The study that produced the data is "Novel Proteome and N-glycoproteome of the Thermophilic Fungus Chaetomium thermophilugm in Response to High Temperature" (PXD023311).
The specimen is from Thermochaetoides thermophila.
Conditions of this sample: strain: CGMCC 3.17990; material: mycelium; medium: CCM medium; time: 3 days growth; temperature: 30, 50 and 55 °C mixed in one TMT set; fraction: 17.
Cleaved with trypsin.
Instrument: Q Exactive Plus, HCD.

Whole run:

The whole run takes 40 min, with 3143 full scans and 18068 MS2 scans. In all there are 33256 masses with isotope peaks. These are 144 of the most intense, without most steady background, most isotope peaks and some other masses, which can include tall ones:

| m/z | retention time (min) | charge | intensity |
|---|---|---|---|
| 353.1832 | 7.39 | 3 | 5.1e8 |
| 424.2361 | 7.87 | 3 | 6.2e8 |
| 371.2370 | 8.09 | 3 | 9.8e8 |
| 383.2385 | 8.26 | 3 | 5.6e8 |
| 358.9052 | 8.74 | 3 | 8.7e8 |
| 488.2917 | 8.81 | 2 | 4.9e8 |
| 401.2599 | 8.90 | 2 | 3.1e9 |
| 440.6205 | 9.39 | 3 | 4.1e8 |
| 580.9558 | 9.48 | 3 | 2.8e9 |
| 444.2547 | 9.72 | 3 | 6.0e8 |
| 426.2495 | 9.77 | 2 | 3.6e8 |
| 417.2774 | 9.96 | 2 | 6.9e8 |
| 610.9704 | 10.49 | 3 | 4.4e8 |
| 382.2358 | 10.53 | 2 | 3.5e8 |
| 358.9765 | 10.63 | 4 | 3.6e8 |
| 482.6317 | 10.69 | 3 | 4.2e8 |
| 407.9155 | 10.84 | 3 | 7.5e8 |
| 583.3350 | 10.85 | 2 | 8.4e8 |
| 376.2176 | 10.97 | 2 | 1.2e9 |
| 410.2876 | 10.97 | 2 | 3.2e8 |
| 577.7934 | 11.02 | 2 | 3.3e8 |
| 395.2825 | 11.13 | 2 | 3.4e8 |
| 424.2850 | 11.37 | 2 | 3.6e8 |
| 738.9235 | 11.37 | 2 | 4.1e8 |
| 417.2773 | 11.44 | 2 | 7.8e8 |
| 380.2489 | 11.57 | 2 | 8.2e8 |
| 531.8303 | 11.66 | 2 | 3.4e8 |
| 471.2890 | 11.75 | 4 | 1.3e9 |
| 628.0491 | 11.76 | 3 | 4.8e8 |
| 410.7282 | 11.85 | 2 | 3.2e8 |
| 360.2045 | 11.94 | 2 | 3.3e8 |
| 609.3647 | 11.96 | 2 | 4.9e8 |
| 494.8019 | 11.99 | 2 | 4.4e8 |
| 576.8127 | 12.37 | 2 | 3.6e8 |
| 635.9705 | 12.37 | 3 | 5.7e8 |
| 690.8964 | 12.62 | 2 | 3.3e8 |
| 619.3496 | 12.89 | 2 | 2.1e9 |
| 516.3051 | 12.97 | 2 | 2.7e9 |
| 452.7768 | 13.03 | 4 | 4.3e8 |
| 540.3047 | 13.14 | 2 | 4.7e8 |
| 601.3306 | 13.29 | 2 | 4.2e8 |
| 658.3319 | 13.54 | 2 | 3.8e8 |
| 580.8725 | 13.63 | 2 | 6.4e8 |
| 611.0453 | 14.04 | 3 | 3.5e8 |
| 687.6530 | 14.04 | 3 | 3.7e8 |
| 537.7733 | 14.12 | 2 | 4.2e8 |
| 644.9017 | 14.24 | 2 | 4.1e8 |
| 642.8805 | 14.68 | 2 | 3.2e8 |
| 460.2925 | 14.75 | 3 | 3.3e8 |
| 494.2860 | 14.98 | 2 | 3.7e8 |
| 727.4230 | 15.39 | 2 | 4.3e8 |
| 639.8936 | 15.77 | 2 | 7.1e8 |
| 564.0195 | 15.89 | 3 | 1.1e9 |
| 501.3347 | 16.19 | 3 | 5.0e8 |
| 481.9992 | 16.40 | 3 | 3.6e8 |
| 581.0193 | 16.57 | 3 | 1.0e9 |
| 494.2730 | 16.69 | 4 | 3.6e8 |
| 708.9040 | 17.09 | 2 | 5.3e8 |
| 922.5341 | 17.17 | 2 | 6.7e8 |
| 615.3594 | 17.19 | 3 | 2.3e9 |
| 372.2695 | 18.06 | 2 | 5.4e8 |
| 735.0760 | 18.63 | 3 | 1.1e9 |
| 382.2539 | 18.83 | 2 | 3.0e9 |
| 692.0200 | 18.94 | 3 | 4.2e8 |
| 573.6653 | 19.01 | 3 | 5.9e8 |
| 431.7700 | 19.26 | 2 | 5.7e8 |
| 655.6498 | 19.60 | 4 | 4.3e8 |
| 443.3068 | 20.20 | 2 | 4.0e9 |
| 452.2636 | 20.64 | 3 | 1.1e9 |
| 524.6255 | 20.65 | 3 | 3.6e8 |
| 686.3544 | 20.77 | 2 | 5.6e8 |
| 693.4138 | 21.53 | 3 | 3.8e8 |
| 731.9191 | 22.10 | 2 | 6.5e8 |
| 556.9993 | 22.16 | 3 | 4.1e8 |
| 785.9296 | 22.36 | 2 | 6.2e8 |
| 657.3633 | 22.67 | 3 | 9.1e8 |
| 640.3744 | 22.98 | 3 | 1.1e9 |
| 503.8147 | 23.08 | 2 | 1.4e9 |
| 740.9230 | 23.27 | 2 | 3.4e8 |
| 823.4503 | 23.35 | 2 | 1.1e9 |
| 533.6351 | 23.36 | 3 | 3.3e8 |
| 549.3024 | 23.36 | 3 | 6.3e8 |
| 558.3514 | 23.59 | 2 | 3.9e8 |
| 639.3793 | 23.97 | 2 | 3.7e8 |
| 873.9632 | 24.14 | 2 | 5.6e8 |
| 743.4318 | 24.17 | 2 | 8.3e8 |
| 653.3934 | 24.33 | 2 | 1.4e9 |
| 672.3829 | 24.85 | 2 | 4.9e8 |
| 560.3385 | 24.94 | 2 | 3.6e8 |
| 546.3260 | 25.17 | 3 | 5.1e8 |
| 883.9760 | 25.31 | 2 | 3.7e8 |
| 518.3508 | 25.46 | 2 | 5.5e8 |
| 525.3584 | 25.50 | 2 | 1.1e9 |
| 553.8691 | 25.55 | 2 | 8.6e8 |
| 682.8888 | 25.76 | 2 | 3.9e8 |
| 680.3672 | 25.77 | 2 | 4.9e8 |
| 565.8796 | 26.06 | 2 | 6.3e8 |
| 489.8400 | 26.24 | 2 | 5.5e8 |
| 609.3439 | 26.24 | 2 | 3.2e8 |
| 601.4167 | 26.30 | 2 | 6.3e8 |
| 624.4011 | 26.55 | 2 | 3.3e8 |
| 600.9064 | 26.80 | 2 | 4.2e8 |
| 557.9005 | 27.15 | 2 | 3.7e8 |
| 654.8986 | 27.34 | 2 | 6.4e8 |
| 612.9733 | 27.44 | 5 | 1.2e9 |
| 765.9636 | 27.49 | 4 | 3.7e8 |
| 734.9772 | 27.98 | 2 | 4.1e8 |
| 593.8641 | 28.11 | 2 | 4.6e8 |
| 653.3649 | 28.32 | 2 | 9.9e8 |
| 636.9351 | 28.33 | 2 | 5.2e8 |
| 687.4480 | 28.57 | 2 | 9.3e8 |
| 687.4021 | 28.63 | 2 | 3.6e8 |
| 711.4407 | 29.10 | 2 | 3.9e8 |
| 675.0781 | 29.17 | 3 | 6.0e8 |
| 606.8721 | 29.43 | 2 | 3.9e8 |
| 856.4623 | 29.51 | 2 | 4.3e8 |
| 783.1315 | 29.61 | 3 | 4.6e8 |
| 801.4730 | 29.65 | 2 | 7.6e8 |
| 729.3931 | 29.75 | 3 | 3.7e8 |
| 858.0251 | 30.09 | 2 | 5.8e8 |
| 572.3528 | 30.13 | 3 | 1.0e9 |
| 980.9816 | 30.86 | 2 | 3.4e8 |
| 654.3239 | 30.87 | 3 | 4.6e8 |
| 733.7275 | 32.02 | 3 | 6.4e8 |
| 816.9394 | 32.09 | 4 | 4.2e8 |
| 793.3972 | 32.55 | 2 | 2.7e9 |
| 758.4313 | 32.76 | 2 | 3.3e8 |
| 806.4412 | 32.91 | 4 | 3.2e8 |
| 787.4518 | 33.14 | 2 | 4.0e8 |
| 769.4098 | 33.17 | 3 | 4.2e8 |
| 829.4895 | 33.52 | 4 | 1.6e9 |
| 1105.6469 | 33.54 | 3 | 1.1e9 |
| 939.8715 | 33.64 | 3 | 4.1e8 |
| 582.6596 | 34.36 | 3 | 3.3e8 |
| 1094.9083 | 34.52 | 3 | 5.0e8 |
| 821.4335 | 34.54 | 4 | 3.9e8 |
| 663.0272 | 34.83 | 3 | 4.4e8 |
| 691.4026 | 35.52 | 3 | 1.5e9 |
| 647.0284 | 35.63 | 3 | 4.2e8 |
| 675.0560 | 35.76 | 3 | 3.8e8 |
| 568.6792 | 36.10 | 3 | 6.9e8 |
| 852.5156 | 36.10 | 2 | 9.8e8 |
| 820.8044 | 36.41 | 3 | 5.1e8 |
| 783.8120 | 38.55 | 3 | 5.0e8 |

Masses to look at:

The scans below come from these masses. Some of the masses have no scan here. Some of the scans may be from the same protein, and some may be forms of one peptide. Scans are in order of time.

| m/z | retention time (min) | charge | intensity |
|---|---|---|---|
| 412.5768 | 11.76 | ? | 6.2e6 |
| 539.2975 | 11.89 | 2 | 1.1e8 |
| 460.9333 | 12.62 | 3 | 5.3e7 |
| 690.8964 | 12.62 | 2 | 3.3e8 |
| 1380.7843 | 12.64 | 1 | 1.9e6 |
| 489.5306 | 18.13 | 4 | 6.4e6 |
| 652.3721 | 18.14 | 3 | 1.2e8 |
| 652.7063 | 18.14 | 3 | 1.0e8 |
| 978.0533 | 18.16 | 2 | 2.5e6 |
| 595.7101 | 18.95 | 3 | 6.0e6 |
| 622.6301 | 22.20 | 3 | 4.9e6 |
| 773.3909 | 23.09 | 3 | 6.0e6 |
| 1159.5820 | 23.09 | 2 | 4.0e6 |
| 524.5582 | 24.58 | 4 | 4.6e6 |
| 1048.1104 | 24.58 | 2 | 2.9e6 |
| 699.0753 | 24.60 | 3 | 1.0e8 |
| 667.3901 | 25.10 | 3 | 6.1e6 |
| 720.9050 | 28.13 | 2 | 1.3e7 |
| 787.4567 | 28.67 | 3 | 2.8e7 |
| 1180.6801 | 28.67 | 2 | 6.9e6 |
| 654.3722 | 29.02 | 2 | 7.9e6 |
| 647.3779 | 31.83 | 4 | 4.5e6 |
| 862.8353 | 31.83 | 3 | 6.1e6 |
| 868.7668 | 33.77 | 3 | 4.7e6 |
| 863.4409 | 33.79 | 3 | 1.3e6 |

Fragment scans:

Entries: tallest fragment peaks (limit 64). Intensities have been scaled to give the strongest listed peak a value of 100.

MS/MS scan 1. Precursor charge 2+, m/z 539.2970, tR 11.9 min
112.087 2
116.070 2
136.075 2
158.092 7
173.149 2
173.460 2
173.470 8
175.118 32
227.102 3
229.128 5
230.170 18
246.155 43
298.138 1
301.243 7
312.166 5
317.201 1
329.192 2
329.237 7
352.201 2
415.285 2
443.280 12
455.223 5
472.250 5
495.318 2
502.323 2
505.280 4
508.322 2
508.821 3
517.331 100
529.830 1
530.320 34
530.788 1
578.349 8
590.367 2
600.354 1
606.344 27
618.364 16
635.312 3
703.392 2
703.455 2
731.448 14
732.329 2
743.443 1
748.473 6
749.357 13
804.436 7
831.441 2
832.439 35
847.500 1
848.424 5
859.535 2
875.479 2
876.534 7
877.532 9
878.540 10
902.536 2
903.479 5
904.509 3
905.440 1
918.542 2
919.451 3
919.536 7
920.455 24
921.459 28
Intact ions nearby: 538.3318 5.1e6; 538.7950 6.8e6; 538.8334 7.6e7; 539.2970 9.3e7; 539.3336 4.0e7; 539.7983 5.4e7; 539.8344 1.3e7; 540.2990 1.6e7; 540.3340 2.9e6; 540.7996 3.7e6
Peak identities: 112.09 (Imm-R-NH3), 136.08 (Imm-Y), 158.09 (y1-NH3), 175.12 (y1), 229.13 (y2-NH3), 230.17 (tag ion), 246.16 (y2), 298.14 (int(PEA)), 301.24 (a1), 329.24 (b1), 415.29 (a2), 443.28 (b2), 455.22 (y4-NH3), 472.25 (y4), 530.79 (prec-NH3++), 578.35 (a3), 606.34 (b3), 635.31 (y5), 703.39 (b4), 732.33 (y6-NH3), 749.36 (y6), 832.44 (b5), 875.48 (a6), 903.48 (b6)
Top hit: [TMT6plex]-VNYPEAR - confident, 99%

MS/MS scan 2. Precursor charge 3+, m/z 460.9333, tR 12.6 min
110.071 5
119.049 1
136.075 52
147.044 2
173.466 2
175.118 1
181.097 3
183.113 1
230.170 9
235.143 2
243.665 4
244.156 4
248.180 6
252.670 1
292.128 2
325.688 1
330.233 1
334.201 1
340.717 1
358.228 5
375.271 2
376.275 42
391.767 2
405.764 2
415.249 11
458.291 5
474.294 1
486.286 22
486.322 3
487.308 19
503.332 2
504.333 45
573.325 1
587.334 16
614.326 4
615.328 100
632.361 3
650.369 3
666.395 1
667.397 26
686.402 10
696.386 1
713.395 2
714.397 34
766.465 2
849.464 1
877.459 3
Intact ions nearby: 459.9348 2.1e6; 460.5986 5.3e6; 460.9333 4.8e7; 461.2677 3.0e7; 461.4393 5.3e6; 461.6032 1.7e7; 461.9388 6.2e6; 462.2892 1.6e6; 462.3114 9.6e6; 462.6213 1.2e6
Peak identities: 136.08 (Imm-Y), 230.17 (tag ion), 244.16 (y2-NH3++), 252.67 (y2++), 292.13 (int(YQ)), 325.69 (y3-NH3++), 330.23 (a1), 334.20 (y3++), 358.23 (b1), 376.28 (y1), 415.25 (b2), 458.29 (a3), 486.29 (b3), 486.32 (y2-H2O), 487.31 (y2-NH3), 504.33 (y2), 587.33 (a4), 615.33 (b4), 650.37 (y3-NH3), 667.40 (y3), 686.40 (a5), 696.39 (b5-H2O), 714.40 (b5), 766.47 (y4), 849.46 (a6), 877.46 (b6)
Top hit: [TMT6plex]-QGAEVYQK[TMT6plex] - confident, 99%

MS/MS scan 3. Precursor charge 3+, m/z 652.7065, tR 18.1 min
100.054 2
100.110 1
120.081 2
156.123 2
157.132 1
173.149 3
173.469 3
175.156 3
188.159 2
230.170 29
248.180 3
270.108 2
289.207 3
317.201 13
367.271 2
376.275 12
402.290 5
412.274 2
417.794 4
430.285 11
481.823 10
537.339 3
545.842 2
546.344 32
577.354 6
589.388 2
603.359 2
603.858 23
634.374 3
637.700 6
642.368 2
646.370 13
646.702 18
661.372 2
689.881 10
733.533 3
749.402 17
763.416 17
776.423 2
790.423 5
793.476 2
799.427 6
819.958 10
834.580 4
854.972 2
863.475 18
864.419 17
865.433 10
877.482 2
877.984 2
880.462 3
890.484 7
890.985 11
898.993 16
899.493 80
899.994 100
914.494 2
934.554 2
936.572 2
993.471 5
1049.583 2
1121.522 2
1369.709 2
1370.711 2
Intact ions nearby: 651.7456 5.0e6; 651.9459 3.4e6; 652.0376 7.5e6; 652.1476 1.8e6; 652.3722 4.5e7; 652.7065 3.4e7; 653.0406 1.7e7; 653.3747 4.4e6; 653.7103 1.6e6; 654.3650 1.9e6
Peak identities: 120.08 (Imm-F), 230.17 (tag ion), 289.21 (a1), 317.20 (b1), 367.27 (y2++), 376.28 (y1), 402.29 (a2), 412.27 (b2-H2O), 417.79 (y3++), 430.29 (b2), 481.82 (y4++), 537.34 (y5-H2O++), 546.34 (y5++), 577.35 (b3), 603.86 (y6++), 634.37 (b4), 646.37 (prec-H2O+++), 646.70 (prec-NH3+++), 661.37 (y7++), 689.88 (y8++), 733.53 (y2), 749.40 (b5), 763.42 (y9++), 790.42 (b10++), 819.96 (y10++), 834.58 (y3), 993.47 (b7), 1121.52 (b8)
Top hit: [TMT6plex]-SIFGDDEQTK[TMT6plex]K[TMT6plex] isolated at M+1 - confident, 99%

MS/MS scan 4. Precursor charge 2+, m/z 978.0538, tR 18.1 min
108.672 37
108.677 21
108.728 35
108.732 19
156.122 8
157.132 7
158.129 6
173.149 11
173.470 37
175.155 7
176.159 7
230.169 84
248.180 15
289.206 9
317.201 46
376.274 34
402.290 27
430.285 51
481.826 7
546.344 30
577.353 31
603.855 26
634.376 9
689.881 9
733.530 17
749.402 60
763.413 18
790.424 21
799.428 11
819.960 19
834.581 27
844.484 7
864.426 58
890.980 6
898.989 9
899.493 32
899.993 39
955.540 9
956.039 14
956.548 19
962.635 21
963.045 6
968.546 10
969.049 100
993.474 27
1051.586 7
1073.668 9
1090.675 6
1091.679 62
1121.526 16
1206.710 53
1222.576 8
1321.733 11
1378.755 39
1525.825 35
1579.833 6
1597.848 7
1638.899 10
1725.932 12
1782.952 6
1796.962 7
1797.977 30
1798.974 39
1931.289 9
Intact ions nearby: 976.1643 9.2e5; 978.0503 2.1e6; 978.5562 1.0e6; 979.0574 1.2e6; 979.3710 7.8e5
Peak identities: 230.17 (tag ion), 289.21 (a1), 317.20 (b1), 376.27 (y1), 402.29 (a2), 430.29 (b2), 546.34 (y5++), 577.35 (b3), 603.86 (y6++), 634.38 (b4), 689.88 (y8++), 733.53 (y2), 749.40 (b5), 763.41 (y9++), 790.42 (b10++), 819.96 (y10++), 834.58 (y3), 864.43 (b6), 962.64 (y4), 969.05 (prec-H2O++), 993.47 (b7), 1073.67 (y5-H2O), 1091.68 (y5), 1121.53 (b8), 1206.71 (y6), 1222.58 (b9), 1321.73 (y7), 1378.76 (y8), 1525.83 (y9), 1579.83 (b10), 1638.90 (y10)
Top hit: [TMT6plex]-SIFGDDEQTK[TMT6plex]K[TMT6plex] - confident, 99%

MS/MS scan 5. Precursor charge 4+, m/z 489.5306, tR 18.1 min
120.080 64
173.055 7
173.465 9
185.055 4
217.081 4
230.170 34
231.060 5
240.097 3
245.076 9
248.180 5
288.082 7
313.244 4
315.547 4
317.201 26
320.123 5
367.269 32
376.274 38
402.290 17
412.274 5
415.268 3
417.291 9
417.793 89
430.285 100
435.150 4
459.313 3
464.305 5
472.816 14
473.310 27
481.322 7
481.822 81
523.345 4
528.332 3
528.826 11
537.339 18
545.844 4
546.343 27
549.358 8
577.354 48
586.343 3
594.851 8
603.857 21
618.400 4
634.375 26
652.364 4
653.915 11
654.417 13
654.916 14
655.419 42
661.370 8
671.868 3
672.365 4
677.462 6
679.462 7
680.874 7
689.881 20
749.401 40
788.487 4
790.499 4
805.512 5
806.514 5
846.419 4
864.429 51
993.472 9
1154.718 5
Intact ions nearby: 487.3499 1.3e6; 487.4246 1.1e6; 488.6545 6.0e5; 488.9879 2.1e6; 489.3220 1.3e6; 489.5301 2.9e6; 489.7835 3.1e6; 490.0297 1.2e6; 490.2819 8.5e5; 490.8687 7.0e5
Same neutral mass as scan 4, at another charge and at about the same time. Shared peaks include scan 4's b4, b5, b6, b7, y1, y5++, y6++ and y8++.
Peak identities: 120.08 (Imm-F), 173.06 (int(GD)), 217.08 (int(DE-CO)), 230.17 (tag ion), 231.06 (int(DD)), 245.08 (int(DE)), 288.08 (int(GDD)), 317.20 (b1), 320.12 (int(FGD)), 367.27 (y2++), 376.27 (y1), 402.29 (a2), 412.27 (b2-H2O), 417.79 (y3++), 430.29 (b2), 435.15 (int(FGDD)), 459.31 (int(TK[TMT6plex])), 472.82 (y4-H2O++), 473.31 (y4-NH3++), 481.82 (y4++), 537.34 (y5-H2O++), 546.34 (y5++), 549.36 (a3), 577.35 (b3), 594.85 (y6-H2O++), 603.86 (y6++), 634.38 (b4), 652.36 (y7-H2O++), 661.37 (y7++), 680.87 (y8-H2O++), 689.88 (y8++), 749.40 (b5), 846.42 (b6-H2O), 864.43 (b6), 993.47 (b7)
Top hit: [TMT6plex]-SIFGDDEQTK[TMT6plex]K[TMT6plex] - confident, 99%

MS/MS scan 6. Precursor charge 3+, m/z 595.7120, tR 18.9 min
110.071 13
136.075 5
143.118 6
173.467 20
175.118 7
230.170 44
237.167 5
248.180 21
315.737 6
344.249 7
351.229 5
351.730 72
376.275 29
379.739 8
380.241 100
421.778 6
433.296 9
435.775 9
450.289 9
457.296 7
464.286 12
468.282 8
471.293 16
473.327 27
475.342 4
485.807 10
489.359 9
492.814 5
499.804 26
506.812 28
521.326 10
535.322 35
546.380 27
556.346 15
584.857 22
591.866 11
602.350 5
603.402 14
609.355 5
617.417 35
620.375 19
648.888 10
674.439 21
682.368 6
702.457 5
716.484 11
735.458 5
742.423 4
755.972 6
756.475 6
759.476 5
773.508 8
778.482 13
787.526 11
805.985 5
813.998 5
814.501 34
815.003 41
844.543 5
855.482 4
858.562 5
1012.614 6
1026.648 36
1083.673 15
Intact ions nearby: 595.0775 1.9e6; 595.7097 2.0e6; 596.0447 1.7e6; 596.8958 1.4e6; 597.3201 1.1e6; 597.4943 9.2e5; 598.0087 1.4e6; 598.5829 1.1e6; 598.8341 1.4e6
Peak identities: 230.17 (tag ion), 376.28 (y1), 380.24 (b2++), 464.29 (b4++), 489.36 (y2), 499.80 (b5++), 535.32 (b6++), 546.38 (y3), 584.86 (b7++), 617.42 (y4), 620.38 (b8++), 648.89 (b9++), 716.48 (y5), 759.48 (b2), 787.53 (y6), 858.56 (y7), 1026.65 (y9)
Top hit: [TMT6plex]-K[TMT6plex]D[Carbamidomethyl]PAAAVAGLK[TMT6plex] - leaning, 75%; alternatively another sequence or form - doubtful, 25%

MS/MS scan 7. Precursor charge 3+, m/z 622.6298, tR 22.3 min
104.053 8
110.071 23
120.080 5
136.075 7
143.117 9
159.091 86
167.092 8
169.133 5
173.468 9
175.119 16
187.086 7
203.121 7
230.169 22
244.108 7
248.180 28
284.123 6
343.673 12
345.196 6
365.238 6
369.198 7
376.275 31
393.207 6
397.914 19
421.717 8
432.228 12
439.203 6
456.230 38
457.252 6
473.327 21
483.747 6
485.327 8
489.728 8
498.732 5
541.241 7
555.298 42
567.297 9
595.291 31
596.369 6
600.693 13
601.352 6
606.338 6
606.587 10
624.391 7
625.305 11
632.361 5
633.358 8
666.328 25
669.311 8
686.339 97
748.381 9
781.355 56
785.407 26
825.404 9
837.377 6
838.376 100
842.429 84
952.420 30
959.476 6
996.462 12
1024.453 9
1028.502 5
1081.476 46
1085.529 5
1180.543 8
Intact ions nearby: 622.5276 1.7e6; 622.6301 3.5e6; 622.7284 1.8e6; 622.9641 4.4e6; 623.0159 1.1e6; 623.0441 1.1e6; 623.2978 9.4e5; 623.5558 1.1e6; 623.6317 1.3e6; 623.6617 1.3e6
Peak identities: 104.05 (Imm-M), 110.07 (Imm-H), 136.08 (Imm-Y), 159.09 (Imm-W), 175.12 (y1), 230.17 (tag ion), 244.11 (int(GW)), 343.67 (y5++), 345.20 (b1), 369.20 (y2), 393.21 (y6++), 421.72 (y7++), 432.23 (b2), 439.20 (y3-NH3), 456.23 (y3), 555.30 (y4), 567.30 (a3), 595.29 (b3), 666.33 (b4), 669.31 (y5-NH3), 686.34 (y5), 781.36 (b5), 785.41 (y6), 825.40 (y7-NH3), 837.38 (b13-H2O++), 838.38 (b6), 842.43 (y7), 996.46 (a7), 1024.45 (b7), 1028.50 (y8), 1081.48 (b8), 1085.53 (y9), 1180.54 (b9)
Top hit: [TMT6plex]-DSYADGWGVMVSH[Carbamidomethyl]R - fairly confident, 90%

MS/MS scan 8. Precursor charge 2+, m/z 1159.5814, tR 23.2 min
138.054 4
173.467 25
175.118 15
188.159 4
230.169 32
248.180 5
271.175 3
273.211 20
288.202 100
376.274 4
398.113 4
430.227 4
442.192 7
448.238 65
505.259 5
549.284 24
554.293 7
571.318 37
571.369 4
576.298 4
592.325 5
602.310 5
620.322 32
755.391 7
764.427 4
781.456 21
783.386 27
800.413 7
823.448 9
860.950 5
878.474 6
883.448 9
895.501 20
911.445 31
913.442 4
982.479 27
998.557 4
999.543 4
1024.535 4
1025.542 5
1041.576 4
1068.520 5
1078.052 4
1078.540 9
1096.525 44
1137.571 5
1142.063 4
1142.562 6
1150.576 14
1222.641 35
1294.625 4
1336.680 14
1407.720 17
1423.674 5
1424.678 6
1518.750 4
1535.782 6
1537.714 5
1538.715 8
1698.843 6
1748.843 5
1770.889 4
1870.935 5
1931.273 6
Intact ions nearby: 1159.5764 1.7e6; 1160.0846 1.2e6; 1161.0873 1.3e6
Peak identities: 175.12 (y1), 230.17 (tag ion), 271.18 (y2-NH3), 288.20 (y2), 442.19 (int(NPTE)), 448.24 (b1), 549.28 (b2), 554.29 (y5-NH3), 571.32 (y5), 592.33 (a3), 602.31 (b3-H2O), 620.32 (b3), 755.39 (a4), 764.43 (y7-NH3), 781.46 (y7), 783.39 (b4), 878.47 (y8-NH3), 883.45 (a5), 895.50 (y8), 911.45 (b5), 982.48 (b6), 1024.54 (y9), 1025.54 (y9 isotope), 1096.53 (b7), 1150.58 (prec-H2O++), 1222.64 (y11), 1294.63 (b9), 1336.68 (y12), 1407.72 (y13), 1423.67 (b10), 1424.68 (b10 isotope), 1518.75 (y14-NH3), 1535.78 (y14), 1537.71 (b11), 1538.72 (b11 isotope), 1698.84 (y15), 1870.94 (y17)
Top hit: [TMT6plex]-W[Dioxidation]TAYQANPTENPIPADLR - fairly confident, 90%

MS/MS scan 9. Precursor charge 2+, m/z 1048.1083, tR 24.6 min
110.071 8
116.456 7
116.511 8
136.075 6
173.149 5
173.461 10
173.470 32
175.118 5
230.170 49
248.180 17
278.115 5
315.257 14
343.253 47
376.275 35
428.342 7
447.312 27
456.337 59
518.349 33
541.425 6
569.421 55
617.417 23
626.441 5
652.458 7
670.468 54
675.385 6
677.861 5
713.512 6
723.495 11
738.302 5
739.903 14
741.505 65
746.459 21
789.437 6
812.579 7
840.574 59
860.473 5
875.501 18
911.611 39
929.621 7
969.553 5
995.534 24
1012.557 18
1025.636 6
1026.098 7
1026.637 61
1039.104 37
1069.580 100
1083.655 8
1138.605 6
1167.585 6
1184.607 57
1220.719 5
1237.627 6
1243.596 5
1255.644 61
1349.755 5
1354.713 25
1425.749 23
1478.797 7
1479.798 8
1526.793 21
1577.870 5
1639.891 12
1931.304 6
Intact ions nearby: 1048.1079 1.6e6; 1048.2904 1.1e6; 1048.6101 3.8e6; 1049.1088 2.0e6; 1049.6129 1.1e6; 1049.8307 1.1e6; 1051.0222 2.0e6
Peak identities: 110.07 (Imm-H), 230.17 (tag ion), 315.26 (a1), 343.25 (b1), 376.28 (y1), 428.34 (a2), 447.31 (y2), 456.34 (b2), 518.35 (y3), 541.43 (a3), 569.42 (b3), 617.42 (y4), 652.46 (b4-H2O), 670.47 (b4), 675.39 (b11++), 677.86 (y11++), 713.51 (a5), 723.50 (b5-H2O), 739.90 (b12++), 741.51 (b5), 746.46 (y5), 789.44 (b13++), 812.58 (a6), 840.57 (b6), 860.47 (b15++), 875.50 (y6), 911.61 (b7), 995.53 (y7-NH3), 1012.56 (y7), 1026.64 (b8), 1039.10 (prec-H2O++), 1069.58 (y8), 1083.66 (b9), 1167.59 (y9-NH3), 1184.61 (y9), 1220.72 (b10), 1237.63 (y10-H2O), 1255.64 (y10), 1349.76 (b11), 1354.71 (y11), 1425.75 (y12), 1478.80 (b12), 1479.80 (b12 isotope), 1526.79 (y13), 1577.87 (b13), 1639.89 (y14)
Top hit: [TMT6plex]-LLLTAVAN[Deamidated]GHEEVAAK[TMT6plex] - confident, 99%

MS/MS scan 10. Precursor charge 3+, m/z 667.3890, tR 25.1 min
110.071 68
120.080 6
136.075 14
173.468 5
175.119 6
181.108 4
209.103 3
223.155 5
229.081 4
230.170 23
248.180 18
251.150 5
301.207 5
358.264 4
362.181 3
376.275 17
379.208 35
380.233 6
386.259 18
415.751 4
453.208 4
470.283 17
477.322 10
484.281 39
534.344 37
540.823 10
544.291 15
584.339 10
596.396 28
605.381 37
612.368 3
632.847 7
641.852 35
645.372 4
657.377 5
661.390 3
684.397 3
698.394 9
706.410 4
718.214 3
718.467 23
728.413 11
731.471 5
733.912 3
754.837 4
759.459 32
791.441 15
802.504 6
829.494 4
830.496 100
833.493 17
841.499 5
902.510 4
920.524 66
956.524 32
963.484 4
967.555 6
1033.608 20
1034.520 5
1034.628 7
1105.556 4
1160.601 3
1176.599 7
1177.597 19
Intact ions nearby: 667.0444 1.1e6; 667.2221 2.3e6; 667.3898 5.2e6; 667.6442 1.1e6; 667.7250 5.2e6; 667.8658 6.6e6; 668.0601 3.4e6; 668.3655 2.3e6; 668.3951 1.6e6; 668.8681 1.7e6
Peak identities: 110.07 (Imm-H), 136.08 (Imm-Y), 181.11 (int(AH-CO)), 209.10 (int(AH)), 223.16 (int(HI-CO)), 230.17 (tag ion), 251.15 (int(HI)), 358.26 (a2), 376.28 (y1), 386.26 (b2), 453.21 (int(HISD)), 477.32 (y2), 484.28 (b7++), 534.34 (y3), 540.82 (b8++), 584.34 (b9++), 596.40 (b4), 605.38 (y4), 632.85 (b10-H2O++), 641.85 (b10++), 661.39 (prec-H2O+++), 698.39 (b11++), 718.47 (y5), 733.91 (b12++), 759.46 (b5), 802.50 (a6), 830.50 (b6), 833.49 (y6), 902.51 (y7-H2O), 920.52 (y7), 967.56 (b7), 1033.61 (y8)
Top hit: [TMT6plex]-GVPLYAHISDLAGTK[TMT6plex] - confident, 99%
Likely interfering peptide: [TMT6plex]-AAGDLALDFGR (2+), giving 175.12 (y1), 379.21 (y3), 544.29 (b4), 657.38 (b5), 728.41 (b6), 791.44 (y7), 841.50 (b7), 956.52 (b8), 963.48 (y9), 1034.52 (y10)

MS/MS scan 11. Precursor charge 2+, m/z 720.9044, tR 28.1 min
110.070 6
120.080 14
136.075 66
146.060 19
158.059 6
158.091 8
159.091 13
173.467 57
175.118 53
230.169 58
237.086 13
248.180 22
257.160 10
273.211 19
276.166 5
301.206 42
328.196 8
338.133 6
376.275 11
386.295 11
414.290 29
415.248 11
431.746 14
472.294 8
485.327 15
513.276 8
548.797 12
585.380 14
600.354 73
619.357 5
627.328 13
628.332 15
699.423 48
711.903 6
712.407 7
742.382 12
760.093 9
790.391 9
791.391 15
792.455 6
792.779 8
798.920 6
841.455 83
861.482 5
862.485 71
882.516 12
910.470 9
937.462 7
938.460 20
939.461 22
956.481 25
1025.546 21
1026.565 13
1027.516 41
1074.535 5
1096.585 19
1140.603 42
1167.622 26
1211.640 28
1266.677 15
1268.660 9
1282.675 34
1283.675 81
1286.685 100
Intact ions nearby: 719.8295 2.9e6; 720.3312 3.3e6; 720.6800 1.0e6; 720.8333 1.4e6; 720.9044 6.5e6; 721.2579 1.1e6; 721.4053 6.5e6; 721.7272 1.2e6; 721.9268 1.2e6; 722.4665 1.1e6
Peak identities: 136.08 (Imm-Y), 158.09 (y1-NH3), 175.12 (y1), 230.17 (tag ion), 257.16 (y2-NH3), 273.21 (a1), 301.21 (b1), 328.20 (y3-NH3), 386.30 (a2), 414.29 (b2), 485.33 (b3), 600.35 (b4), 699.42 (b5), 711.90 (prec-H2O++), 712.41 (prec-H2O++ isotope), 742.38 (y6), 841.46 (y7), 862.49 (b6), 939.46 (y8-NH3), 956.48 (y8), 1025.55 (b7), 1027.52 (y9), 1096.59 (b8), 1140.60 (y10), 1167.62 (b9)
Top hit: [TMT6plex]-ALADVYYAAVR - confident, 99%

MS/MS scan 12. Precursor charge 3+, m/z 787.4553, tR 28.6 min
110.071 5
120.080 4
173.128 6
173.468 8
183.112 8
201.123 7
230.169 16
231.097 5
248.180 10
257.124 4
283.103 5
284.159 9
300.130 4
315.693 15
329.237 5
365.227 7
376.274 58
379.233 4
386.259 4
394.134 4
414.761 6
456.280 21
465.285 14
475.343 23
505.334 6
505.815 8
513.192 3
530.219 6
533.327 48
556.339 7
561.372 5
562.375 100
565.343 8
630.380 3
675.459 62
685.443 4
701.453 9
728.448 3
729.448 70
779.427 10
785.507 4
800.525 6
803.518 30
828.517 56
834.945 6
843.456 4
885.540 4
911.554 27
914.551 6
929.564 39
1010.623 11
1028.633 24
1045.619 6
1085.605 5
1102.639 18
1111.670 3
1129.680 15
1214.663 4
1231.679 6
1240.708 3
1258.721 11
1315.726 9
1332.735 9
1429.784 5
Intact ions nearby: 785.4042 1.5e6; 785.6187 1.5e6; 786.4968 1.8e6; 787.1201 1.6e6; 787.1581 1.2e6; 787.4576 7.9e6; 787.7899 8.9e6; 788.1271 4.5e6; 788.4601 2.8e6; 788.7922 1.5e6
Peak identities: 120.08 (Imm-F), 173.13 (int(VT-CO)), 183.11 (int(VT-H2O)), 201.12 (int(VT)), 230.17 (tag ion), 231.10 (int(TE)), 257.12 (int(QQ)), 300.13 (int(GNQ)), 329.24 (b1), 376.27 (y1), 386.26 (b2), 475.34 (y2), 505.33 (a3), 533.33 (b3), 562.38 (y3), 630.38 (b4), 675.46 (y4), 701.45 (a5), 729.45 (b5), 785.51 (y5-H2O), 800.53 (a6), 803.52 (y5), 828.52 (b6), 911.55 (b7-H2O), 914.55 (y6-NH3), 929.56 (b7), 1010.62 (b8-H2O), 1028.63 (b8), 1045.62 (y7), 1085.61 (y8-NH3), 1102.64 (y8), 1111.67 (b9-H2O), 1129.68 (b9), 1214.66 (y9-NH3), 1231.68 (y9), 1240.71 (b10-H2O), 1258.72 (b10), 1332.74 (y10), 1429.78 (b12)
Top hit: [TMT6plex]-VGFPVVTVTEGNQQISVK[TMT6plex] - confident, 99%

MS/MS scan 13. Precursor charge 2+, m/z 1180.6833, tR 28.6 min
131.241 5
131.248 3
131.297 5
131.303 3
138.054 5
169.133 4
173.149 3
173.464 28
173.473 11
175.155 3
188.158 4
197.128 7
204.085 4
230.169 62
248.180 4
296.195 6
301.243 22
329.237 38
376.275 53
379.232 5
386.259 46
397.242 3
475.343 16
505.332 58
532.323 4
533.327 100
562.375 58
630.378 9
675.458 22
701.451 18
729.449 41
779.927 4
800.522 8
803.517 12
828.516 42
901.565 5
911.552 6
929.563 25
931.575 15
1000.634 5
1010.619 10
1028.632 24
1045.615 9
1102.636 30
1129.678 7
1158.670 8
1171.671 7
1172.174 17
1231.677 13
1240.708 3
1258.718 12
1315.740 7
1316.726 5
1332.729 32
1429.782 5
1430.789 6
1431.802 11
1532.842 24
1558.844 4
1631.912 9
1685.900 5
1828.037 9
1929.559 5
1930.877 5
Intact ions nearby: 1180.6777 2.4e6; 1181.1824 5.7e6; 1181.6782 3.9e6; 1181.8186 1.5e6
The same neutral mass as scan 12, at another charge and at about the same time. Recurring here: scan 12's y2, y3, y4, y5, y7, y8, y9 and y10.
Peak identities: 169.13 (int(PV-CO)), 197.13 (int(PV)), 230.17 (tag ion), 296.20 (int(PVV)), 301.24 (a1), 329.24 (b1), 376.28 (y1), 386.26 (b2), 397.24 (int(PVVT)), 475.34 (y2), 505.33 (a3), 533.33 (b3), 562.38 (y3), 630.38 (b4), 675.46 (y4), 701.45 (a5), 729.45 (b5), 800.52 (a6), 803.52 (y5), 828.52 (b6), 901.57 (a7), 911.55 (b7-H2O), 929.56 (b7), 931.58 (y6), 1000.63 (a8), 1010.62 (b8-H2O), 1028.63 (b8), 1045.62 (y7), 1102.64 (y8), 1129.68 (b9), 1171.67 (prec-H2O++), 1172.17 (prec-NH3++), 1231.68 (y9), 1240.71 (b10-H2O), 1258.72 (b10), 1315.74 (b11), 1332.73 (y10), 1429.78 (b12), 1430.79 (b12 isotope), 1431.80 (y11), 1532.84 (y12), 1631.91 (y13), 1685.90 (b14), 1828.04 (y15)
Top hit: [TMT6plex]-VGFPVVTVTEGNQQISVK[TMT6plex] - confident, 99%

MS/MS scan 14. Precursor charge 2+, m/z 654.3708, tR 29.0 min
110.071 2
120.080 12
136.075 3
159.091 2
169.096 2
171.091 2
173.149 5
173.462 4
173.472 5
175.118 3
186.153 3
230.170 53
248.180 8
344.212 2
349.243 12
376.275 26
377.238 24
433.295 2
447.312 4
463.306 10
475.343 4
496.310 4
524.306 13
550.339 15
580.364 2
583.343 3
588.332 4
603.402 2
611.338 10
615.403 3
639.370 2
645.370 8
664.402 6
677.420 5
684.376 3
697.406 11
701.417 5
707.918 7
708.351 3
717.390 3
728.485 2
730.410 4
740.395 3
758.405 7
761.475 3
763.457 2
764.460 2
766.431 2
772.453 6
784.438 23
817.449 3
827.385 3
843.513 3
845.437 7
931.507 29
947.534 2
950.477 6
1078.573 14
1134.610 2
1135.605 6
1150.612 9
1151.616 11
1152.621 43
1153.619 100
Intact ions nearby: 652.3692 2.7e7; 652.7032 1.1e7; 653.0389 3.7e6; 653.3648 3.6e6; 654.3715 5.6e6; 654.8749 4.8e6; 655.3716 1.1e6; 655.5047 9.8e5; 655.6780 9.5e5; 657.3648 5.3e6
Peak identities: 120.08 (Imm-F), 230.17 (tag ion), 349.24 (a1), 376.28 (y1), 377.24 (b1), 463.31 (y2), 496.31 (a2), 524.31 (b2), 550.34 (y3), 583.34 (a3), 611.34 (b3), 645.37 (prec-H2O++), 697.41 (y4), 730.41 (a4), 740.40 (b4-H2O), 758.41 (b4), 766.43 (y5-H2O), 784.44 (y5), 845.44 (b5), 931.51 (y6)
Top hit: [TMT6plex]-FFSFSSK[TMT6plex] - confident, 99%

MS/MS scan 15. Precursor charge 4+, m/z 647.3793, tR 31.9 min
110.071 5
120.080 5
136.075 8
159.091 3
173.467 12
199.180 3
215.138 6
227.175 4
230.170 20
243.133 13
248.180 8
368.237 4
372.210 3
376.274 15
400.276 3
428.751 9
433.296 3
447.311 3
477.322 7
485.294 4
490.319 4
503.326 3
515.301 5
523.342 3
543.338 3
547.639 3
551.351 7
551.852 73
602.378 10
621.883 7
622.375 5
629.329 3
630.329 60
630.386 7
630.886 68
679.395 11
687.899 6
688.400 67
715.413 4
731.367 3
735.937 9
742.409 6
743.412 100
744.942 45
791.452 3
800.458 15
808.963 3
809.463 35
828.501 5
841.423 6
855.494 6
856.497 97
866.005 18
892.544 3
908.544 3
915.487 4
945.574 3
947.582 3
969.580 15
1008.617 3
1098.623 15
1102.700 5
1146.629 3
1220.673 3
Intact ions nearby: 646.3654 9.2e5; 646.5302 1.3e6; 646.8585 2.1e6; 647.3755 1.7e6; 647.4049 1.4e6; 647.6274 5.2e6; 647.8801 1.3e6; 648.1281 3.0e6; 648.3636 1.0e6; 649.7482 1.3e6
Peak identities: no ion series assigned
Top hit: no confident match

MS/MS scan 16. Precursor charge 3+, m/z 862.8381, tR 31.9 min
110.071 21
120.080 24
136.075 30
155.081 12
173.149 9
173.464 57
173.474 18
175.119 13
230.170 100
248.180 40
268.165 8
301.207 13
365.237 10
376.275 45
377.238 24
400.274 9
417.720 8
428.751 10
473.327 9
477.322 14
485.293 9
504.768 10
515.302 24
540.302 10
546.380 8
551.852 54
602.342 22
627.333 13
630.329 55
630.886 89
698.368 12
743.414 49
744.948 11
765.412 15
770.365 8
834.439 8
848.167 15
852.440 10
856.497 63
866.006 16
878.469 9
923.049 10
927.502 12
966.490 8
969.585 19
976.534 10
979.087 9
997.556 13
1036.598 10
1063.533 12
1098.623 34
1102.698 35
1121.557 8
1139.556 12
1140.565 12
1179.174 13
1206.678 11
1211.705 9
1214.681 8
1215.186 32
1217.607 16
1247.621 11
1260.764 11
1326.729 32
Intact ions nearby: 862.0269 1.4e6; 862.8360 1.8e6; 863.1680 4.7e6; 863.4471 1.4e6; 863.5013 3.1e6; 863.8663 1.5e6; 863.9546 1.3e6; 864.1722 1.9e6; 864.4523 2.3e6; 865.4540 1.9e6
Peak identities: no ion series assigned
Top hit: unassigned

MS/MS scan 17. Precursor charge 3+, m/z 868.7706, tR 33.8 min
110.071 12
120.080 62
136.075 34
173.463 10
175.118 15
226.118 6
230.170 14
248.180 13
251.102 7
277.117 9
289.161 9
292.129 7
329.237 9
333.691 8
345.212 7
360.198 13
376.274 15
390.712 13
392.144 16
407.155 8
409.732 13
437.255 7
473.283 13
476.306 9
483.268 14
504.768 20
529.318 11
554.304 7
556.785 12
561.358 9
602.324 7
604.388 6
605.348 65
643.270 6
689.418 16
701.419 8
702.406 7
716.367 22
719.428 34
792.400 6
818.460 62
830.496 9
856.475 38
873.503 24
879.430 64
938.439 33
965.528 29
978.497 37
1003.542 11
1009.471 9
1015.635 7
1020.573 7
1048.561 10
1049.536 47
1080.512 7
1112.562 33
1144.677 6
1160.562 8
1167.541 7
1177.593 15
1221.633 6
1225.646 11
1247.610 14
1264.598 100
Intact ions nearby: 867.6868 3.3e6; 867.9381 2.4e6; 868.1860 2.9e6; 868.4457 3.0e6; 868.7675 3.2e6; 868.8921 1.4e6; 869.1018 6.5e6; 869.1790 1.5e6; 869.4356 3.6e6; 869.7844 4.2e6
Peak identities: 120.08 (Imm-F), 175.12 (y1), 230.17 (tag ion), 561.36 (b3), 689.42 (b4), 818.46 (b5), 938.44 (y8), 965.53 (b6), 1009.47 (y9), 1048.56 (b7-CH4SO), 1080.51 (y10), 1112.56 (b7), 1167.54 (y11), 1225.65 (b8)
Top hit: [TMT6plex]-LAFQEFM[Oxidation]IVP[Oxidation]SAAPTFSEAMR - confident, 98%

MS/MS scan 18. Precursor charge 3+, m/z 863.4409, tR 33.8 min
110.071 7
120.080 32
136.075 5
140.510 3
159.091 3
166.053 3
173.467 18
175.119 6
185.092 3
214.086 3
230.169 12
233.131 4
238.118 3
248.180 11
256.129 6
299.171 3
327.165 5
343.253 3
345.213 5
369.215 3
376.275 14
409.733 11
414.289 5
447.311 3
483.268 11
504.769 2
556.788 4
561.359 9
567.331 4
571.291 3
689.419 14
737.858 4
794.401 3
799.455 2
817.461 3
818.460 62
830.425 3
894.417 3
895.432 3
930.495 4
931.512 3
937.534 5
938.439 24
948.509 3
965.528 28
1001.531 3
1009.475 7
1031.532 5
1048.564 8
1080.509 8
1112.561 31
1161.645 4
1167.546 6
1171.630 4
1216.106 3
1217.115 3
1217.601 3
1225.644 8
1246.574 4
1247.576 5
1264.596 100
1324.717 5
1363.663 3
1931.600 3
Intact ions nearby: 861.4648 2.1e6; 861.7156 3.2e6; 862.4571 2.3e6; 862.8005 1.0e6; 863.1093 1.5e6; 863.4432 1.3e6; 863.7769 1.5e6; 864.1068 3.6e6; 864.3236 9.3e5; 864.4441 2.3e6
Compared with scan 17, the neutral mass is about 15.99 Da lighter. Recurring here: that scan's b6, b7, b8, y1, y8, y9, y10 and y11.
Peak identities: 120.08 (Imm-F), 175.12 (y1), 185.09 (int(PS)), 230.17 (tag ion), 238.12 (int(PSA-H2O)), 256.13 (int(PSA)), 327.17 (int(PSAA)), 343.25 (b1), 414.29 (b2), 561.36 (b3), 689.42 (b4), 818.46 (b5), 937.53 (a6), 938.44 (y8), 948.51 (b6-NH3), 965.53 (b6), 1009.48 (y9), 1048.56 (b7-CH4SO), 1080.51 (y10), 1112.56 (b7), 1161.65 (b8-CH4SO), 1167.55 (y11), 1225.64 (b8), 1247.58 (y12-NH3), 1264.60 (y12), 1324.72 (b9), 1363.66 (y13)
Top hit: [TMT6plex]-LAFQEFM[Oxidation]IVPSAAPTFSEAMR - confident, 99%

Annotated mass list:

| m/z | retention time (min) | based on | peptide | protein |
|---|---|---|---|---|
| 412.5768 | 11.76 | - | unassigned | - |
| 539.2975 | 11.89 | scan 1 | [TMT6plex]-VNYPEAR | Aminopeptidase (G0S3C8) |
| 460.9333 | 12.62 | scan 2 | [TMT6plex]-QGAEVYQK[TMT6plex] | Enolase (G0SGR6) |
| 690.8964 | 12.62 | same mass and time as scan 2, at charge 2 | [TMT6plex]-QGAEVYQK[TMT6plex] | Enolase (G0SGR6) |
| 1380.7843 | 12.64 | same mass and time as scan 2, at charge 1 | [TMT6plex]-QGAEVYQK[TMT6plex] | Enolase (G0SGR6) |
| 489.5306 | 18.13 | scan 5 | [TMT6plex]-SIFGDDEQTK[TMT6plex]K[TMT6plex] | Aminopeptidase (G0S3C8) |
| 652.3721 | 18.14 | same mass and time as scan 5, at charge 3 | [TMT6plex]-SIFGDDEQTK[TMT6plex]K[TMT6plex] | Aminopeptidase (G0S3C8) |
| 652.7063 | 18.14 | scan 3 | [TMT6plex]-SIFGDDEQTK[TMT6plex]K[TMT6plex] isolated at M+1 | Aminopeptidase (G0S3C8) |
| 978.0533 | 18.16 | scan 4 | [TMT6plex]-SIFGDDEQTK[TMT6plex]K[TMT6plex] | Aminopeptidase (G0S3C8) |
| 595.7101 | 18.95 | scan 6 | [TMT6plex]-K[TMT6plex]D[Carbamidomethyl]PAAAVAGLK[TMT6plex] (uncertain) | Aminopeptidase (G0S3C8), if the peptide is right |
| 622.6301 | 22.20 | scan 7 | [TMT6plex]-DSYADGWGVMVSH[Carbamidomethyl]R | Enolase (G0SGR6) |
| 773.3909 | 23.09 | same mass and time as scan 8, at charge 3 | [TMT6plex]-W[Dioxidation]TAYQANPTENPIPADLR | Aminopeptidase (G0S3C8) |
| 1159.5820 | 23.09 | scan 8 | [TMT6plex]-W[Dioxidation]TAYQANPTENPIPADLR | Aminopeptidase (G0S3C8) |
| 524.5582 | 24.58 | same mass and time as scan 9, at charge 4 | [TMT6plex]-LLLTAVAN[Deamidated]GHEEVAAK[TMT6plex] | Aminopeptidase (G0S3C8) |
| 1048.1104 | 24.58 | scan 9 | [TMT6plex]-LLLTAVAN[Deamidated]GHEEVAAK[TMT6plex] | Aminopeptidase (G0S3C8) |
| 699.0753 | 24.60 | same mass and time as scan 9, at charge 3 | [TMT6plex]-LLLTAVAN[Deamidated]GHEEVAAK[TMT6plex] | Aminopeptidase (G0S3C8) |
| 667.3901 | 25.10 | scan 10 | [TMT6plex]-GVPLYAHISDLAGTK[TMT6plex] | Enolase (G0SGR6) |
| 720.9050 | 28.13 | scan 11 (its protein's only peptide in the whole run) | [TMT6plex]-ALADVYYAAVR | Secretory phospholipase A2 (G0S0L1) (rests on one peptide) |
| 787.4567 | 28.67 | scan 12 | [TMT6plex]-VGFPVVTVTEGNQQISVK[TMT6plex] | Aminopeptidase (G0S3C8) |
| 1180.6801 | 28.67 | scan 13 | [TMT6plex]-VGFPVVTVTEGNQQISVK[TMT6plex] | Aminopeptidase (G0S3C8) |
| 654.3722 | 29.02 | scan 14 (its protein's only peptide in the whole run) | [TMT6plex]-FFSFSSK[TMT6plex] | Transporter-like protein (G0SAD5) (rests on one peptide) |
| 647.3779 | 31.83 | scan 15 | unassigned | - |
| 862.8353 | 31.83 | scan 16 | unassigned | - |
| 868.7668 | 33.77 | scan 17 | [TMT6plex]-LAFQEFM[Oxidation]IVP[Oxidation]SAAPTFSEAMR | Enolase (G0SGR6) |
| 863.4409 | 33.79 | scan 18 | [TMT6plex]-LAFQEFM[Oxidation]IVPSAAPTFSEAMR | Enolase (G0SGR6) |

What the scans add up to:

- Scans 1, 3, 4, 5, 8, 9, 12 and 13: 5 peptides of Aminopeptidase (CTHT_0020550, G0S3C8, Chaetomium thermophilum). These scans cover residues 467-484, 550-556, 621-631, 667-682 and 687-704 of its 884 residues. Scan 6 may belong here too.
- Scans 2, 7, 10, 17 and 18: 4 peptides of Enolase (CTHT_0067300, G0SGR6, Chaetomium thermophilum). These scans cover residues 127-141, 164-192 and 363-376 of its 438 residues.